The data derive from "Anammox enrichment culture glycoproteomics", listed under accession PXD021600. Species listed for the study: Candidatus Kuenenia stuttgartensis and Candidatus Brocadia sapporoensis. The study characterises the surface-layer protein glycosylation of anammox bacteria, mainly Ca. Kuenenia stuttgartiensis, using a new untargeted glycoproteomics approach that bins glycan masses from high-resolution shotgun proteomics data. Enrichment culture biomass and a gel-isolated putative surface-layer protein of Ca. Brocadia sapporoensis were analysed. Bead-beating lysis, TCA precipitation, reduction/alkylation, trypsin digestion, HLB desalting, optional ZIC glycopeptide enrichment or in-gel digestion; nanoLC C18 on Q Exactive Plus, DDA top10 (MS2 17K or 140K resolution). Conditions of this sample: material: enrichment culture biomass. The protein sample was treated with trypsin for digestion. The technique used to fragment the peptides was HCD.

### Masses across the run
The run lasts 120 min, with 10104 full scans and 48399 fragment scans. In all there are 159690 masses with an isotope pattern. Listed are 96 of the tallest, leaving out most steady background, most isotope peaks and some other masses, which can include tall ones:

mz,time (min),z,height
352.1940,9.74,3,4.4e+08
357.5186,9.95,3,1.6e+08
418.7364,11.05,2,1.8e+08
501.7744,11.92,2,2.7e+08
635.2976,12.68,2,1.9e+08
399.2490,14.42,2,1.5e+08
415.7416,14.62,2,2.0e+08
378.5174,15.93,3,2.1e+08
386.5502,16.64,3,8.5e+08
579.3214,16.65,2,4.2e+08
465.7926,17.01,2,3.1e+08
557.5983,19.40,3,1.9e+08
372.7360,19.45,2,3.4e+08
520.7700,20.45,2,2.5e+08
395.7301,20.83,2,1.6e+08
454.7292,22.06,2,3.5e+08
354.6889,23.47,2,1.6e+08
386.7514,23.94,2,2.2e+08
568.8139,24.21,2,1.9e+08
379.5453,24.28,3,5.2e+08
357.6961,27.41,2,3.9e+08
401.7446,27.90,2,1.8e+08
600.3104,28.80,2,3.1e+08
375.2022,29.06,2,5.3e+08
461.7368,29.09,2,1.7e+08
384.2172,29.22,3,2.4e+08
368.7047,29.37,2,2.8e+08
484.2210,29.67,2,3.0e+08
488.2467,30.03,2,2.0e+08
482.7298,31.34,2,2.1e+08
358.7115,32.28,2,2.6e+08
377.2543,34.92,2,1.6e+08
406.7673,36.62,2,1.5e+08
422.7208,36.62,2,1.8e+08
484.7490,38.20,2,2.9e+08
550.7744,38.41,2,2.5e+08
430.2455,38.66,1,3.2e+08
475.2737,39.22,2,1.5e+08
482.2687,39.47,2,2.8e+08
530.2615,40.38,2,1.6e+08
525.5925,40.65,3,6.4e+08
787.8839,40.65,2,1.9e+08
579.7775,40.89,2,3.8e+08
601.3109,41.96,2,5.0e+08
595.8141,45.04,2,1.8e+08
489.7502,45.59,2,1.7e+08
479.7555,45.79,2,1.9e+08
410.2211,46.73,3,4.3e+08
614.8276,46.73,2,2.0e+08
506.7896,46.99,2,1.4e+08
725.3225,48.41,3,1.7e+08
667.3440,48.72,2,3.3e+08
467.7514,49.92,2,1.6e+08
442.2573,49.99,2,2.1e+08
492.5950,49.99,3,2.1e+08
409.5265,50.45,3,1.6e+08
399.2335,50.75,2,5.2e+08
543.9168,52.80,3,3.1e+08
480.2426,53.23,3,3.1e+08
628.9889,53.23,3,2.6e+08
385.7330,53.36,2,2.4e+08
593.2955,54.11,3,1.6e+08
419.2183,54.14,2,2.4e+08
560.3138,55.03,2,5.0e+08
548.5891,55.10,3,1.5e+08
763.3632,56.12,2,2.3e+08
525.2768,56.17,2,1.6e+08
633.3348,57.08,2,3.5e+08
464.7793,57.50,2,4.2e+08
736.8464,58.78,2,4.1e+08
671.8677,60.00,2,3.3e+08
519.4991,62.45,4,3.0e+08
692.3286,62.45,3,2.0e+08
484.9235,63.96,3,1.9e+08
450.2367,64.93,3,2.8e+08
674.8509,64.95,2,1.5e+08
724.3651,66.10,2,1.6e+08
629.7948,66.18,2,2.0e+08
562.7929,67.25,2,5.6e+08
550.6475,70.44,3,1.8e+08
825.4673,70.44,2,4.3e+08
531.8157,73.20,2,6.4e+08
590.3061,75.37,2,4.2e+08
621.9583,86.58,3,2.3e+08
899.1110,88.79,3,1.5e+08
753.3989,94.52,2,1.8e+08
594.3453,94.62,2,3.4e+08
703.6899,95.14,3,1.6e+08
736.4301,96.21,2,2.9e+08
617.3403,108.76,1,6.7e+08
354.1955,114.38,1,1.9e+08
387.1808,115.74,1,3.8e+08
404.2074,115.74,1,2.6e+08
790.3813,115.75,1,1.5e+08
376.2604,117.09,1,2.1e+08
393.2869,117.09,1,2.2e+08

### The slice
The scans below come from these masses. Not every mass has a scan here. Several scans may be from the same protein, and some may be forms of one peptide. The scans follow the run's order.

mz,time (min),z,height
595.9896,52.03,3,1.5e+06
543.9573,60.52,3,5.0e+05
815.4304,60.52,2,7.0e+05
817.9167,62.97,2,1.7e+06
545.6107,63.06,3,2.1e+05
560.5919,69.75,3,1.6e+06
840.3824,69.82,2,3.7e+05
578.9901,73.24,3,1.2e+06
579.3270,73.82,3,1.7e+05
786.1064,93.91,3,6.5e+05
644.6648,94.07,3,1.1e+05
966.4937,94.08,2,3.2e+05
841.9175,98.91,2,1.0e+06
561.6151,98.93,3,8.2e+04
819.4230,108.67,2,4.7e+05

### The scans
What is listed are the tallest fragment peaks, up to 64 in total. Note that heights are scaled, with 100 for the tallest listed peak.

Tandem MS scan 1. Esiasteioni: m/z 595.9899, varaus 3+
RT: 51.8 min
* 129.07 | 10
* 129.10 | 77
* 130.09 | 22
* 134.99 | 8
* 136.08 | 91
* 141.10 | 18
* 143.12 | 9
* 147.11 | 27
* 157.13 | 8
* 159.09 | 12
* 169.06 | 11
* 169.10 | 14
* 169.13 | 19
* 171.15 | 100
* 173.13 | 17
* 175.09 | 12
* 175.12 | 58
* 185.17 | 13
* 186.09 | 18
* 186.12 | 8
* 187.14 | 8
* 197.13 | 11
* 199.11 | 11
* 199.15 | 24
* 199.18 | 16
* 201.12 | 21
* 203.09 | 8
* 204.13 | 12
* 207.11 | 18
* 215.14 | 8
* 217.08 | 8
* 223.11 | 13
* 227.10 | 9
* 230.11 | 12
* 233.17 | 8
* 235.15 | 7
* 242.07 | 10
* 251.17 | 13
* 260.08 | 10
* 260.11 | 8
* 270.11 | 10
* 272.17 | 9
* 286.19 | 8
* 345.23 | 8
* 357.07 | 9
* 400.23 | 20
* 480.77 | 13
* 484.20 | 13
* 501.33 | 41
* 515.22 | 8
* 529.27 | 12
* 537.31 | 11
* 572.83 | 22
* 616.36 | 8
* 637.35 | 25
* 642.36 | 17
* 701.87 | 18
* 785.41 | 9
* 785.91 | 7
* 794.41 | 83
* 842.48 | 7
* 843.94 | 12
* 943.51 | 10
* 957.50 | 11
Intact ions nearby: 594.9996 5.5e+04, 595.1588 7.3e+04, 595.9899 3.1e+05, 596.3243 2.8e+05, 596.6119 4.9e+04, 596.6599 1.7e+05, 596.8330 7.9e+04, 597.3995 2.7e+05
Assigned peaks: y1 +R = 175.12 | y4 +GIR = 501.33 | y4(2+) = 251.17 | y5 +N[+0.9840] = 616.36 | y9(2+) = 480.77 | y10(2+) +I = 537.31 | y11(2+) +A = 572.83 | y12(2+) +E = 637.35 | y13(2+) +E = 701.87 | y15(2+) +GQ = 794.41 | y16(2+) +V = 843.94 | b2 +VV = 199.15 | y9-NH3 = 943.51 | y15-H2O(2+) = 785.41 | y15-NH3(2+) = 785.91 | a2 = 171.15
What it could be:
- VVGQEEAISAVSN[+0.9840]GIRR: 99%
Source protein: Chaperone protein ClpB (clpB, Q1PWY3, Kuenenia stuttgartiensis)

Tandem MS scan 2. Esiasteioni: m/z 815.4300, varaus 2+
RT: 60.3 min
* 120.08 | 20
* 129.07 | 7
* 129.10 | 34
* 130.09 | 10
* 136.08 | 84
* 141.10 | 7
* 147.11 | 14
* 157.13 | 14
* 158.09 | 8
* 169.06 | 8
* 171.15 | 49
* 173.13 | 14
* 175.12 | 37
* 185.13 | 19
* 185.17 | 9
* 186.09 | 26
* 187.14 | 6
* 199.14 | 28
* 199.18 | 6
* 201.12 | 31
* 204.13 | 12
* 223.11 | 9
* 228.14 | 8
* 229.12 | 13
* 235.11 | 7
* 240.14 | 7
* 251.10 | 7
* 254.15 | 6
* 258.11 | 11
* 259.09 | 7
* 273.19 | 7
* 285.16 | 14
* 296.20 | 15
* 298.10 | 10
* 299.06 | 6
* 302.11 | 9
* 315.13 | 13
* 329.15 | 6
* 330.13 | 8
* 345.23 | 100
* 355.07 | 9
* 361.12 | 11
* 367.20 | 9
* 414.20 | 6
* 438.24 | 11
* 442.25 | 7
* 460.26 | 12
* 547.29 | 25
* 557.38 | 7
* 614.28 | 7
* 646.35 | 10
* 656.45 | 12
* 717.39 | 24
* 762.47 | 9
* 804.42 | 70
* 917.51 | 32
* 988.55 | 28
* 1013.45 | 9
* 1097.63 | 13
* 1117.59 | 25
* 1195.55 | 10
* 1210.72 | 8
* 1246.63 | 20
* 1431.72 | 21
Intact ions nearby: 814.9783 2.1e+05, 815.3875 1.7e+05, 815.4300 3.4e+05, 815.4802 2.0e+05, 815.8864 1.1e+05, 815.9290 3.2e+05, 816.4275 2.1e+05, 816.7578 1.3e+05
Compared with scan 1, the neutral mass is about 156.10 Da lighter. The peaks in common include scan 1's b2 and y1. Moved by the same mass: scan 1's y4 to 345.23 (y3 here), y5 to 460.26 (y4 here).
Assigned peaks: y1 +R = 175.12 | y3 +GI = 345.23 | y4 +N[+0.9840] = 460.26 | y5 +S = 547.29 | y6 +V = 646.35 | y7 +A = 717.39 | y8 +S = 804.42 | y9 +I = 917.51 | y10 +A = 988.55 | y11 +E = 1117.59 | y12 +E = 1246.63 | y14 +GQ = 1431.72 | b2 +VV = 199.14 | y1-NH3 = 158.09 | y4-H2O = 442.25 | b4-NH3 = 367.20 | a2 = 171.15 | internal AI-CO = 157.13 | internal IS-CO = 173.13 | internal AI = 185.13 | internal GQ = 186.09 | internal IS = 201.12 | internal QE = 258.11 | internal VGQ = 285.16 | internal GQE = 315.13 | internal EEA = 330.13 | internal VGQE = 414.20
What it could be:
- VVGQEEAISAVSN[+0.9840]GIR: 99%
Source protein: Chaperone protein ClpB (clpB, Q1PWY3, Kuenenia stuttgartiensis)

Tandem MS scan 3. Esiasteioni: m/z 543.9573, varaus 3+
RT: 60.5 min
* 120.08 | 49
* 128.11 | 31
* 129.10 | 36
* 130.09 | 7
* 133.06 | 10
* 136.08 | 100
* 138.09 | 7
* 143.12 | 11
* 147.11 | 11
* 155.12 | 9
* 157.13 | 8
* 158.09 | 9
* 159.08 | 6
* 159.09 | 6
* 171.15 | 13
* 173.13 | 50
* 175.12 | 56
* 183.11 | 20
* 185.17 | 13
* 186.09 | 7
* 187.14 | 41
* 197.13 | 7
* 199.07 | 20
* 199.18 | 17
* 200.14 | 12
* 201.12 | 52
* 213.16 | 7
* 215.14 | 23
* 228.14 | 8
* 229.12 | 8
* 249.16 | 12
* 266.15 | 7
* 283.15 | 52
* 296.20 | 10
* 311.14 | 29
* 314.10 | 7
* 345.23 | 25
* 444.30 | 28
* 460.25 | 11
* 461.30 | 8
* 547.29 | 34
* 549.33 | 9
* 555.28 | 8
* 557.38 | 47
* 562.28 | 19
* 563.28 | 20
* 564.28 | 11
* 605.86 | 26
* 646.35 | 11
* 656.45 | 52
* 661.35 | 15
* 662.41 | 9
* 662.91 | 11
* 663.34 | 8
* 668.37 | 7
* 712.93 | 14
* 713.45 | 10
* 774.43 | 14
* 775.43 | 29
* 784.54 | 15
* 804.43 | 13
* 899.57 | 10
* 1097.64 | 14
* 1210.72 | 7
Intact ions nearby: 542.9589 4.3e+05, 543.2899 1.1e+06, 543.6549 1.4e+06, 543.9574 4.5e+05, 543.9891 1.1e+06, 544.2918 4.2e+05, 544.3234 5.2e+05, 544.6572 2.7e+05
The same neutral mass as scan 2, at another charge and at about the same time. The peaks in common include that scan's y1, y3, y4, y5, y6 and y8.
Assigned peaks: y1 +R = 175.12 | y3 +GI = 345.23 | y4 +N[+0.9840] = 460.25 | y5 +S = 547.29 | y6 +V = 646.35 | y8 +SA = 804.43 | y1-NH3 = 158.09 | a2 = 171.15
What it could be:
- VVGQEEAISAVSN[+0.9840]GIR: 90%
Source protein: Chaperone protein ClpB (clpB, Q1PWY3, Kuenenia stuttgartiensis)

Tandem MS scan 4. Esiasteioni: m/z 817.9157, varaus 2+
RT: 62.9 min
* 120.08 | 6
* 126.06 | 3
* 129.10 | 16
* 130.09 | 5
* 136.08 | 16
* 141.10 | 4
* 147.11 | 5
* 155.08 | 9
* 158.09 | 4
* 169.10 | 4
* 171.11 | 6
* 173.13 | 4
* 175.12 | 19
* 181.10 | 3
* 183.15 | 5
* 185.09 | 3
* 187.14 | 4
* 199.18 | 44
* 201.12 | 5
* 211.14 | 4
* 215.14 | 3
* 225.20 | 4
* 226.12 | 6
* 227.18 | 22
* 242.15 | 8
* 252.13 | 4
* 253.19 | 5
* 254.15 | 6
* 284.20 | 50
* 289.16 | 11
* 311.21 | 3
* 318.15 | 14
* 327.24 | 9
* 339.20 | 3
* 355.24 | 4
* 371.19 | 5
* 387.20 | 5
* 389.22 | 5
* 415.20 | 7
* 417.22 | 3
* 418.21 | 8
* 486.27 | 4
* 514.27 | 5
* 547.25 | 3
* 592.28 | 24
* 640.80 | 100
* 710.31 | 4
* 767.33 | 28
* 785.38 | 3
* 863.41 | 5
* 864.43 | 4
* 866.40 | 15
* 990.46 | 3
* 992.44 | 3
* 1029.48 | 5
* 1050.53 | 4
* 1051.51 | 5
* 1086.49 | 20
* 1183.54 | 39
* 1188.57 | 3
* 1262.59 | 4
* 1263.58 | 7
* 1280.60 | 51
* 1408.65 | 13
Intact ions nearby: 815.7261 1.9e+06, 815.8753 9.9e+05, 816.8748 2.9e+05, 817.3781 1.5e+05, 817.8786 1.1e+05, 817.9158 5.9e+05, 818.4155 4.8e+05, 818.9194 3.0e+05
Assigned peaks: y1 +R = 175.12 | y3 +GG = 289.16 | y4 +E = 418.21 | y5 +E = 547.25 | y6 +Y = 710.31 | y7 +G = 767.33 | y8 +V = 866.40 | y9 +Y = 1029.48 | y10 +G = 1086.49 | y11 +P = 1183.54 | y11(2+) = 592.28 | y12 +P = 1280.60 | y12(2+) = 640.80 | y14 +GA = 1408.65 | b2 +LI = 227.18 | b3 +G = 284.20 | b4 +A = 355.24 | y1-NH3 = 158.09 | y12-H2O = 1262.59 | y12-NH3 = 1263.58 | a2 = 199.18 | a4 = 327.24 | internal AP-CO = 141.10 | internal PG = 155.08 | internal AP = 169.10 | internal IG = 171.11 | internal GAP = 226.12 | internal IGA = 242.15 | internal PPG = 252.13 | internal PGY = 318.15 | internal IGAP = 339.20 | internal PPGY = 415.20 | internal PGYV = 417.22 | internal PPGYV = 514.27 | immonium Y = 136.08
What it could be:
- LIGAPPGYVGYEEGGR: 99%
Source protein: Chaperone protein ClpB (clpB, Q1PWY3, Kuenenia stuttgartiensis)

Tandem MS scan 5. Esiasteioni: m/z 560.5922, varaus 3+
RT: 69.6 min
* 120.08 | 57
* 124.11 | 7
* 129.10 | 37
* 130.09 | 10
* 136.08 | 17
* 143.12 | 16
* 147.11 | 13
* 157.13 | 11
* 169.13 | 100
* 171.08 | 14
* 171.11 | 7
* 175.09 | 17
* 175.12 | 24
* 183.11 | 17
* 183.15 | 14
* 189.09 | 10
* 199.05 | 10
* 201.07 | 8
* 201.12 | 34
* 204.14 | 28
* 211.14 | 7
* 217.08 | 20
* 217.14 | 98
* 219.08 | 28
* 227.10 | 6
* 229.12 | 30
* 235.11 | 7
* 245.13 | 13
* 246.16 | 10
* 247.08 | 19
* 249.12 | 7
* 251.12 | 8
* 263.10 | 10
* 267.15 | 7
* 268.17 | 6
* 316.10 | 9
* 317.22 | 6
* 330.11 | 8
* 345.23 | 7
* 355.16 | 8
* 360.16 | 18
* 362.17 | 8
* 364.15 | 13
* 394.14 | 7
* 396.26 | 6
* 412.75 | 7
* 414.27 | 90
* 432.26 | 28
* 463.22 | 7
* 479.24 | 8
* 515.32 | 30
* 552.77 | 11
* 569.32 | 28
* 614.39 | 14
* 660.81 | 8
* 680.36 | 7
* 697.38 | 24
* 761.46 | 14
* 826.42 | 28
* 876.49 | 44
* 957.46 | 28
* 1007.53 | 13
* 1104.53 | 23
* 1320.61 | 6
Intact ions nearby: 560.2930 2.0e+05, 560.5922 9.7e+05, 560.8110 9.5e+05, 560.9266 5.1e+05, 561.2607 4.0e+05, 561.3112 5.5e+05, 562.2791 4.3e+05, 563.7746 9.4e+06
Assigned peaks: y1 +R = 175.12 | y2 +A = 246.16 | y3 +V = 345.23 | y4 +S = 432.26 | y5 +H = 569.32 | y6 +Q = 697.38 | y7 +E = 826.42 | y8 +M = 957.46 | y8(2+) = 479.24 | y9 +F = 1104.53 | y9(2+) = 552.77 | y11 +SE = 1320.61 | y11(2+) = 660.81 | b2 +ID = 229.12 | b3 +M = 360.16 | y6-NH3 = 680.36 | a2 = 201.12 | internal SEF = 364.15 | immonium F = 120.08
What it could be:
- IDMSEFMEQHSVAR: 99%
Source protein: Chaperone protein ClpB (clpB, Q1PWY3, Kuenenia stuttgartiensis)
Likely also present: IMDFVTPIGK (2+, m/z 560.81): y1 = 147.11 | y2 = 204.14 | b2 = 245.13 | y3 = 317.22 | y4 = 414.27 | y5 = 515.32 | y6 = 614.39 | y7 = 761.46 | y8 = 876.49 | y9 = 1007.53

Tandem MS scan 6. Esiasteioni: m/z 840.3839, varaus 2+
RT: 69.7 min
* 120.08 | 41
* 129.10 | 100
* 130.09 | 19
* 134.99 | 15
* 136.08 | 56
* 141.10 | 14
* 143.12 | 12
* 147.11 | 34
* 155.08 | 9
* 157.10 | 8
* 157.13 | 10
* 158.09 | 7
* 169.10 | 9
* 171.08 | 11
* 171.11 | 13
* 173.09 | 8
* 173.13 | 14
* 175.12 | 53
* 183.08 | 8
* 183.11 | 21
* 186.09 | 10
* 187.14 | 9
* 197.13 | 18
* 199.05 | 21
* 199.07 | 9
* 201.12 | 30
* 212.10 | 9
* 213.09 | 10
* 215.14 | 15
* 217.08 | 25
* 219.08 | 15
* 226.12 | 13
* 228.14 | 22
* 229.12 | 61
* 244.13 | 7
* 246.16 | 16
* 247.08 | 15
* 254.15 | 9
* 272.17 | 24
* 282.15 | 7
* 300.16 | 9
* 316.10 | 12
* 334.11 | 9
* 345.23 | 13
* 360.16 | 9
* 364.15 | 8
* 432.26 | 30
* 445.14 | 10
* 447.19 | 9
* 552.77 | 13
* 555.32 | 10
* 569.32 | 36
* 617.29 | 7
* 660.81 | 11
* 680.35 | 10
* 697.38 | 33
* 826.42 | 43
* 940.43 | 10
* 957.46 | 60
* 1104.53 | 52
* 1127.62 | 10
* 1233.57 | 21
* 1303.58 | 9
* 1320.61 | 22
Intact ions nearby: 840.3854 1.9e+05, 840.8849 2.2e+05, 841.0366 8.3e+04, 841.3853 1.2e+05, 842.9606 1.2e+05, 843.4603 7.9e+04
Same neutral mass as scan 5, in a different charge state and at about the same time. Recurring here: scan 5's y5, y6, y7, y8, y9, y9(2+), y11 and y11(2+).
Assigned peaks: y1 +R = 175.12 | y2 +A = 246.16 | y3 +V = 345.23 | y4 +S = 432.26 | y5 +H = 569.32 | y6 +Q = 697.38 | y7 +E = 826.42 | y8 +M = 957.46 | y9 +F = 1104.53 | y9(2+) = 552.77 | y10 +E = 1233.57 | y10(2+) = 617.29 | y11 +S = 1320.61 | y11(2+) = 660.81 | b2 +ID = 229.12 | b3 +M = 360.16 | b4 +S = 447.19 | y1-NH3 = 158.09 | y6-NH3 = 680.35 | y8-NH3 = 940.43 | y11-NH3 = 1303.58 | a2 = 201.12 | internal VA-CO = 143.12 | internal VA = 171.11 | internal SE-H2O = 199.07 | internal SE = 217.08 | internal MS = 219.08 | internal DM = 247.08 | internal DMS-H2O = 316.10 | internal DMS = 334.11 | internal SEF = 364.15 | immonium F = 120.08
What it could be:
- IDMSEFMEQHSVAR: 99%
Source protein: Chaperone protein ClpB (clpB, Q1PWY3, Kuenenia stuttgartiensis)

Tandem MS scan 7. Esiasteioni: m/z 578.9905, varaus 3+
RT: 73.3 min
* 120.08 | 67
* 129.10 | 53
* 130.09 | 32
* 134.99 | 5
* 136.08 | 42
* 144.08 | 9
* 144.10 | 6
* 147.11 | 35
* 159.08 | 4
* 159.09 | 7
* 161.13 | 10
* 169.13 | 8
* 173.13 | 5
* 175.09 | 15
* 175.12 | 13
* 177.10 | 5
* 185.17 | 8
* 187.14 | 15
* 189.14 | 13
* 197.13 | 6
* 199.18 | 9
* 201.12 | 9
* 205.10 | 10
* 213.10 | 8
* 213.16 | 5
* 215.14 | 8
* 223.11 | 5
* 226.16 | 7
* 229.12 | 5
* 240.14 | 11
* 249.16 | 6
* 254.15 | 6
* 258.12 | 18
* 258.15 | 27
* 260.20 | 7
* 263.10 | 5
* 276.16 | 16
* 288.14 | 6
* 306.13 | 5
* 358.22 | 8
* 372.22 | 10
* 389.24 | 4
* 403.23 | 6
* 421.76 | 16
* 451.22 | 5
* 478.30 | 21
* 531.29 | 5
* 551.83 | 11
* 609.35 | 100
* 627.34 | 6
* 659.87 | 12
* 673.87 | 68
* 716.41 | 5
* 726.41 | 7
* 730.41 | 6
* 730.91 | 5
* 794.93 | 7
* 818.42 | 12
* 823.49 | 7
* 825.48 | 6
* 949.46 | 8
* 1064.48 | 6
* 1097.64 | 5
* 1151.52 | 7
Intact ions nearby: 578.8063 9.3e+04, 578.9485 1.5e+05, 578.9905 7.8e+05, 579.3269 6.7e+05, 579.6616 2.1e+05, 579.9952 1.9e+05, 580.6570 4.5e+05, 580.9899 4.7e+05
Assigned peaks: y1 +K = 147.11 | y2 +E = 276.16 | y3 +I = 389.24 | b6(2+) = 372.22 | b7(2+) +V = 421.76 | b8(2+) +L = 478.30 | b9(2+) +F = 551.83 | b10(2+) +D = 609.35 | b11(2+) +E = 673.87 | b12(2+) +I = 730.41 | b13(2+) +E = 794.93 | y1-H2O = 129.10 | y1-NH3 = 130.09 | y2-H2O = 258.15 | b5-NH3 = 627.34 | b6-NH3 = 726.41 | b7-NH3 = 825.48 | internal VL-CO = 185.17 | internal VL = 213.16 | internal FD = 263.10 | immonium F = 120.08 | immonium Y = 136.08
What it could be:
- RRPYAVVLFDEIEK: 99%
Source protein: Chaperone protein ClpB (clpB, Q1PWY3, Kuenenia stuttgartiensis)

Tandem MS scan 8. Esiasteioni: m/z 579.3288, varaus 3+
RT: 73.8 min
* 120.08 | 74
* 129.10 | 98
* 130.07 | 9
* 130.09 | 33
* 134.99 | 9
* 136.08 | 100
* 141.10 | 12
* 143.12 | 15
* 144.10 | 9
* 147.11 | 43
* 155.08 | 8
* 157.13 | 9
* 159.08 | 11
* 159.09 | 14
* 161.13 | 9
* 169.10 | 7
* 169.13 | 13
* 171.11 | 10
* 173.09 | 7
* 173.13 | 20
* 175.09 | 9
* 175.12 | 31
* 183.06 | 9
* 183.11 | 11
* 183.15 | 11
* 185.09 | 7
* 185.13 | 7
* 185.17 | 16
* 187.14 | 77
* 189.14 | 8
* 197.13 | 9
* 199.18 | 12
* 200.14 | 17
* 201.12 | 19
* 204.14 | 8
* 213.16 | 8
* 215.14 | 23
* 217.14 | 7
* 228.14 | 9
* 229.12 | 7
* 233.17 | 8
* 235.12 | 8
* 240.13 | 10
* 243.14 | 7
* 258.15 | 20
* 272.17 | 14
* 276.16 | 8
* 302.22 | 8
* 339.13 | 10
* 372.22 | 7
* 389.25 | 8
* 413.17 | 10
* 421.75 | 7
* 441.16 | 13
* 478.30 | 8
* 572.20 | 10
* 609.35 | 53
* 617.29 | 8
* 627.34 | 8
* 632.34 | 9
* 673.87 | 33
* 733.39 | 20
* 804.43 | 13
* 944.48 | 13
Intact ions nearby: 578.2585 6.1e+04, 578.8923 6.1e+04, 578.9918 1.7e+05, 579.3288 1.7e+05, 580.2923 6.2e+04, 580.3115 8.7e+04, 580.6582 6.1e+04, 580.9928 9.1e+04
Assigned peaks: y1 +K = 147.11 | y2 +E = 276.16 | b6(2+) = 372.22 | b7(2+) +V = 421.75 | b8(2+) +L = 478.30 | b10(2+) +FD = 609.35 | b11(2+) +E = 673.87 | y1-H2O = 129.10 | y1-NH3 = 130.09 | y2-H2O = 258.15 | b5-NH3 = 627.34 | immonium F = 120.08 | immonium Y = 136.08
What it could be:
- RRPYAVVLFDEIEK selected as M+1: 99%
Source protein: Chaperone protein ClpB (clpB, Q1PWY3, Kuenenia stuttgartiensis)

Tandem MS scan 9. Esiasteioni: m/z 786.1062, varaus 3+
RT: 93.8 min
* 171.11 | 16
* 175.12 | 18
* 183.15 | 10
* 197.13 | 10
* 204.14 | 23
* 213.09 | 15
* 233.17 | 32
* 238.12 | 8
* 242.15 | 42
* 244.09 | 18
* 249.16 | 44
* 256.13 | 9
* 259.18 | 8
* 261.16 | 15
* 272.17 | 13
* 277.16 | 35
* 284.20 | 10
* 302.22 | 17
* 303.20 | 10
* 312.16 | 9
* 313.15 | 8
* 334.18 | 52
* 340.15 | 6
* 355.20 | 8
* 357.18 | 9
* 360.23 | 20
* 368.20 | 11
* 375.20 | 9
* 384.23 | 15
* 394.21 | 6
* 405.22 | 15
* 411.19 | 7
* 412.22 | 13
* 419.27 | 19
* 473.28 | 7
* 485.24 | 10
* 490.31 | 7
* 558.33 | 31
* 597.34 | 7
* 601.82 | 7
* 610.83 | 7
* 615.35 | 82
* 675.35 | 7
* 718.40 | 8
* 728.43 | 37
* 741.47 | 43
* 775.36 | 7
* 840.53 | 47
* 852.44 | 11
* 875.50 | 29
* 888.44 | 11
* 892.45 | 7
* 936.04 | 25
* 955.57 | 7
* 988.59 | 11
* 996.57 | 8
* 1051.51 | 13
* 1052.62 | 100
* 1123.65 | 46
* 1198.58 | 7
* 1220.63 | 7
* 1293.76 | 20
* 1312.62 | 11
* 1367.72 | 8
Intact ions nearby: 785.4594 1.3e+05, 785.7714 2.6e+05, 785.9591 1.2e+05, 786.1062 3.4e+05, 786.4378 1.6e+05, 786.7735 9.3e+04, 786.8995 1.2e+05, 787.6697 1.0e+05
Assigned peaks: y2 +GK = 204.14 | y3 +V = 303.20 | y4 +G = 360.23 | y6 +PT = 558.33 | y7 +G = 615.35 | y8 +L = 728.43 | y9 +F = 875.50 | y10 +L = 988.59 | y18(2+) = 936.04 | b3 +AGL = 242.15 | b5 +QD = 485.24 | b8 +PNR = 852.44 | b12 = 1220.63 | b12(2+) = 610.83 | b13 +F = 1367.72 | y7-H2O = 597.34 | b12-H2O(2+) = 601.82 | b13-H2O(2+) = 675.35 | internal GPT-H2O = 238.12 | internal GPT = 256.13 | internal GPTG = 313.15 | internal PTGV = 355.20 | internal LQD = 357.18 | internal PNR = 368.20 | internal PTGVG = 412.22
What it could be:
- AGLQDPNRPIGTFLFLGPTGVGK selected as M+1: 98%
Source protein: Chaperone protein ClpB (clpB, Q1PWY3, Kuenenia stuttgartiensis)

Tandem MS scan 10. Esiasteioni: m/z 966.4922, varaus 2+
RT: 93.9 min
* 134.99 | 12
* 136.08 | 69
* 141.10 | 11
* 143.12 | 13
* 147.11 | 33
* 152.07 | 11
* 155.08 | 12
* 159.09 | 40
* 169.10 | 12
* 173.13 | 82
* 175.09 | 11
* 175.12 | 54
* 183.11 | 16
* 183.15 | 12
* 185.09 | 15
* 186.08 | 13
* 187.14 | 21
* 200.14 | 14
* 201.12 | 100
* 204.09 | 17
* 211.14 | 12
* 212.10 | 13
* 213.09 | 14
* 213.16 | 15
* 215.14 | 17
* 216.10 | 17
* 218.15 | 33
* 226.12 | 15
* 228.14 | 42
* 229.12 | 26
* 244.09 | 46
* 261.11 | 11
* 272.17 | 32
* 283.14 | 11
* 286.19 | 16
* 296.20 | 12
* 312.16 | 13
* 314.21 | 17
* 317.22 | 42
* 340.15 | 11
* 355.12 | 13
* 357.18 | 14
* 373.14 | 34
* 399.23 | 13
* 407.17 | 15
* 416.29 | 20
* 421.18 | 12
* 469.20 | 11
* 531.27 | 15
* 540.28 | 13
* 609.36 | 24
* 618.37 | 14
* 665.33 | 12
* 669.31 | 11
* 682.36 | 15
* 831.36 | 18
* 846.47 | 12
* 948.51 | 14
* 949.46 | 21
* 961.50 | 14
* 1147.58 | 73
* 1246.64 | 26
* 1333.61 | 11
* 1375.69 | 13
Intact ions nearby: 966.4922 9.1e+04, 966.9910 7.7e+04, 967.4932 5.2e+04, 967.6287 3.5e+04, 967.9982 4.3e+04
Assigned peaks: y1 +K = 147.11 | y2 +A = 218.15 | y3 +V = 317.22 | y4 +V = 416.29 | y6 +AM = 618.37 | y8 +DI = 846.47 | y9 +D = 961.50 | y11 +GE = 1147.58 | y12 +V = 1246.64 | y13 +E = 1375.69 | b2 +SL = 201.12 | b3 +L = 314.21 | y2-H2O = 200.14 | b2-H2O = 183.11 | b3-H2O = 296.20 | b6-NH3 = 669.31 | a2 = 173.13 | internal NEE-H2O = 355.12 | internal LNE = 357.18 | internal NEE = 373.14
What it could be:
- SLLNEEVGEDDIAMVVAK: 99%
Source protein: Chaperone protein ClpB (clpB, Q1PWY3, Kuenenia stuttgartiensis)

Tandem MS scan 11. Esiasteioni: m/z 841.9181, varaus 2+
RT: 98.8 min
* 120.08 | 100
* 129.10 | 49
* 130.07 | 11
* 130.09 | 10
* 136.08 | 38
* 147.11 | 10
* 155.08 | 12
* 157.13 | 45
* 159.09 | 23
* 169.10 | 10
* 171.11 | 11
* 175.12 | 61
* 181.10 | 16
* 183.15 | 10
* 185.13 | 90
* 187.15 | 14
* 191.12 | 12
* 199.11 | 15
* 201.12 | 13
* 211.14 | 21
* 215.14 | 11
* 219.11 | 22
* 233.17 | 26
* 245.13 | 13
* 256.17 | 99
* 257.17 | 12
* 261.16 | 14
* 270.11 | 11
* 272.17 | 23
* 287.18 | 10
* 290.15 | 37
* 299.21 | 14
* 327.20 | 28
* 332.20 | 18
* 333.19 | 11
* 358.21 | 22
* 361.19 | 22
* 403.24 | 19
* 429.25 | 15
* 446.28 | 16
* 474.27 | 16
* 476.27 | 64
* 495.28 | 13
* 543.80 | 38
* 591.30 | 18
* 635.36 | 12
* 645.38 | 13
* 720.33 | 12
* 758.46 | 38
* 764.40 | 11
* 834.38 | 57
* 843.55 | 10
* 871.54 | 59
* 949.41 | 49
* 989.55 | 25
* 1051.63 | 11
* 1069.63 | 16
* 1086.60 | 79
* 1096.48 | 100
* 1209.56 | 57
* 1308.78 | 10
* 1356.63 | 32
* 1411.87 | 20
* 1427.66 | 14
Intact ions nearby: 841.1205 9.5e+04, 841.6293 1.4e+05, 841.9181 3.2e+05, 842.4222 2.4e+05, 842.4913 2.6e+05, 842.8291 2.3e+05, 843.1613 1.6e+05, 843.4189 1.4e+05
Assigned peaks: y1 +R = 175.12 | y4 +AMV = 476.27 | y5 +D = 591.30 | y6 +E = 720.33 | y7 +N = 834.38 | y8 +D = 949.41 | y9 +F = 1096.48 | y10 +L = 1209.56 | y11 +F = 1356.63 | y12 +A = 1427.66 | b2 +AL = 185.13 | b3 +A = 256.17 | b4 +A = 327.20 | b5 +F = 474.27 | a2 = 157.13 | a4 = 299.21 | a5 = 446.28 | internal AF-CO = 191.12 | internal AF = 219.11 | internal FL-CO = 233.17 | internal FL = 261.16 | internal AAF = 290.15 | internal AFL = 332.20 | internal LAAF = 403.24 | immonium F = 120.08
What it could be:
- ALAAFLFDNEDAMVR: 99%
Source protein: Chaperone protein ClpB (clpB, Q1PWY3, Kuenenia stuttgartiensis)

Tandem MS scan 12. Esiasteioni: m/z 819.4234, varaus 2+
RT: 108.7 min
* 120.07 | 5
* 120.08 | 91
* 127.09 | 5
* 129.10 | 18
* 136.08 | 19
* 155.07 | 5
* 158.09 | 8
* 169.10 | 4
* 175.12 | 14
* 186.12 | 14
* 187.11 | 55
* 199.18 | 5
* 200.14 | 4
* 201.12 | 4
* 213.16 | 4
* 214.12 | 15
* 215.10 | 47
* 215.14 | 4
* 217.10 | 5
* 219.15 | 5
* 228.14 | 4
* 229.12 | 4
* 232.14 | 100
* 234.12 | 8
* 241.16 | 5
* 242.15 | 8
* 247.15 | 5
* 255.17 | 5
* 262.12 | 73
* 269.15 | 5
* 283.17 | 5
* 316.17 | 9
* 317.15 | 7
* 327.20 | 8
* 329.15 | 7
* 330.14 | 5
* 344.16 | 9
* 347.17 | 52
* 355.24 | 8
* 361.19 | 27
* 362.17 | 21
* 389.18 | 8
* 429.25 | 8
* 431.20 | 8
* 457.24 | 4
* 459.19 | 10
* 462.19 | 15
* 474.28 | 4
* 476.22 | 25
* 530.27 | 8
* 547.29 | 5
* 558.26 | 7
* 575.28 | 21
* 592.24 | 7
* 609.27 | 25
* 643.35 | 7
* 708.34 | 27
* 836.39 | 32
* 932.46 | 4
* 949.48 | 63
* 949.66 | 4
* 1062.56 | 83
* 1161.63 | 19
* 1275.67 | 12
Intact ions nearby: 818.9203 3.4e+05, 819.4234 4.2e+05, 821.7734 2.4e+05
Assigned peaks: y1 +R = 175.12 | y2 +G = 232.14 | y3 +D = 347.17 | y4 +D = 462.19 | y5 +F = 609.27 | y6 +V = 708.34 | y7 +Q = 836.39 | y8 +L = 949.48 | y9 +L = 1062.56 | y10 +V = 1161.63 | y11 +N = 1275.67 | b2 +DV = 215.10 | b3 +F = 362.17 | b4 +N = 476.22 | b5 +V = 575.28 | y1-NH3 = 158.09 | y3-NH3 = 330.14 | y5-NH3 = 592.24 | y8-NH3 = 932.46 | b3-H2O = 344.16 | b4-NH3 = 459.19 | b5-NH3 = 558.26 | a2 = 187.11 | a5 = 547.29 | internal NV-CO = 186.12 | internal QV-CO = 200.14 | internal VL = 213.16 | internal NV = 214.12 | internal VF-CO = 219.15 | internal QV = 228.14 | internal FN-CO = 234.12 | internal LQ = 242.15 | internal VF = 247.15 | internal FN = 262.12 | internal NVL = 327.20 | internal LLQ = 355.24 | internal VFN = 361.19 | internal FNVL = 474.28 | immonium F = 120.08
What it could be:
- DVFNVLLQVFDDGR selected as M+1: 99%
Source protein: Chaperone protein ClpB (clpB, Q1PWY3, Kuenenia stuttgartiensis)

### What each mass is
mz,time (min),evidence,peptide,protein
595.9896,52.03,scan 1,VVGQEEAISAVSN[+0.9840]GIRR,clpB
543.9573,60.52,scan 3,VVGQEEAISAVSN[+0.9840]GIR,clpB
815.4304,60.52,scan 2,VVGQEEAISAVSN[+0.9840]GIR,clpB
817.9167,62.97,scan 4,LIGAPPGYVGYEEGGR,clpB
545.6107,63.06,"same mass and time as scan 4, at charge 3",LIGAPPGYVGYEEGGR,clpB
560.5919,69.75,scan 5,IDMSEFMEQHSVAR,clpB
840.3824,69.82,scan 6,IDMSEFMEQHSVAR,clpB
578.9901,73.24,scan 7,RRPYAVVLFDEIEK,clpB
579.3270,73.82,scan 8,RRPYAVVLFDEIEK selected as M+1,clpB
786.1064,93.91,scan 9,AGLQDPNRPIGTFLFLGPTGVGK selected as M+1,clpB
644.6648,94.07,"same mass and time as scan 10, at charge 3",SLLNEEVGEDDIAMVVAK,clpB
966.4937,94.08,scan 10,SLLNEEVGEDDIAMVVAK,clpB
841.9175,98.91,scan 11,ALAAFLFDNEDAMVR,clpB
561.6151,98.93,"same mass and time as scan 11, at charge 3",ALAAFLFDNEDAMVR,clpB
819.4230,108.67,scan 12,DVFNVLLQVFDDGR selected as M+1,clpB

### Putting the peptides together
- Scans 1, 2, 3, 4, 5, 6, 7, 8, 9, 10, 11 and 12: 9 peptides of Chaperone protein ClpB (clpB, Q1PWY3, Kuenenia stuttgartiensis). These scans cover residues 531-548, 576-592, 595-617, 623-667, 674-687 and 691-704 of its 864 residues.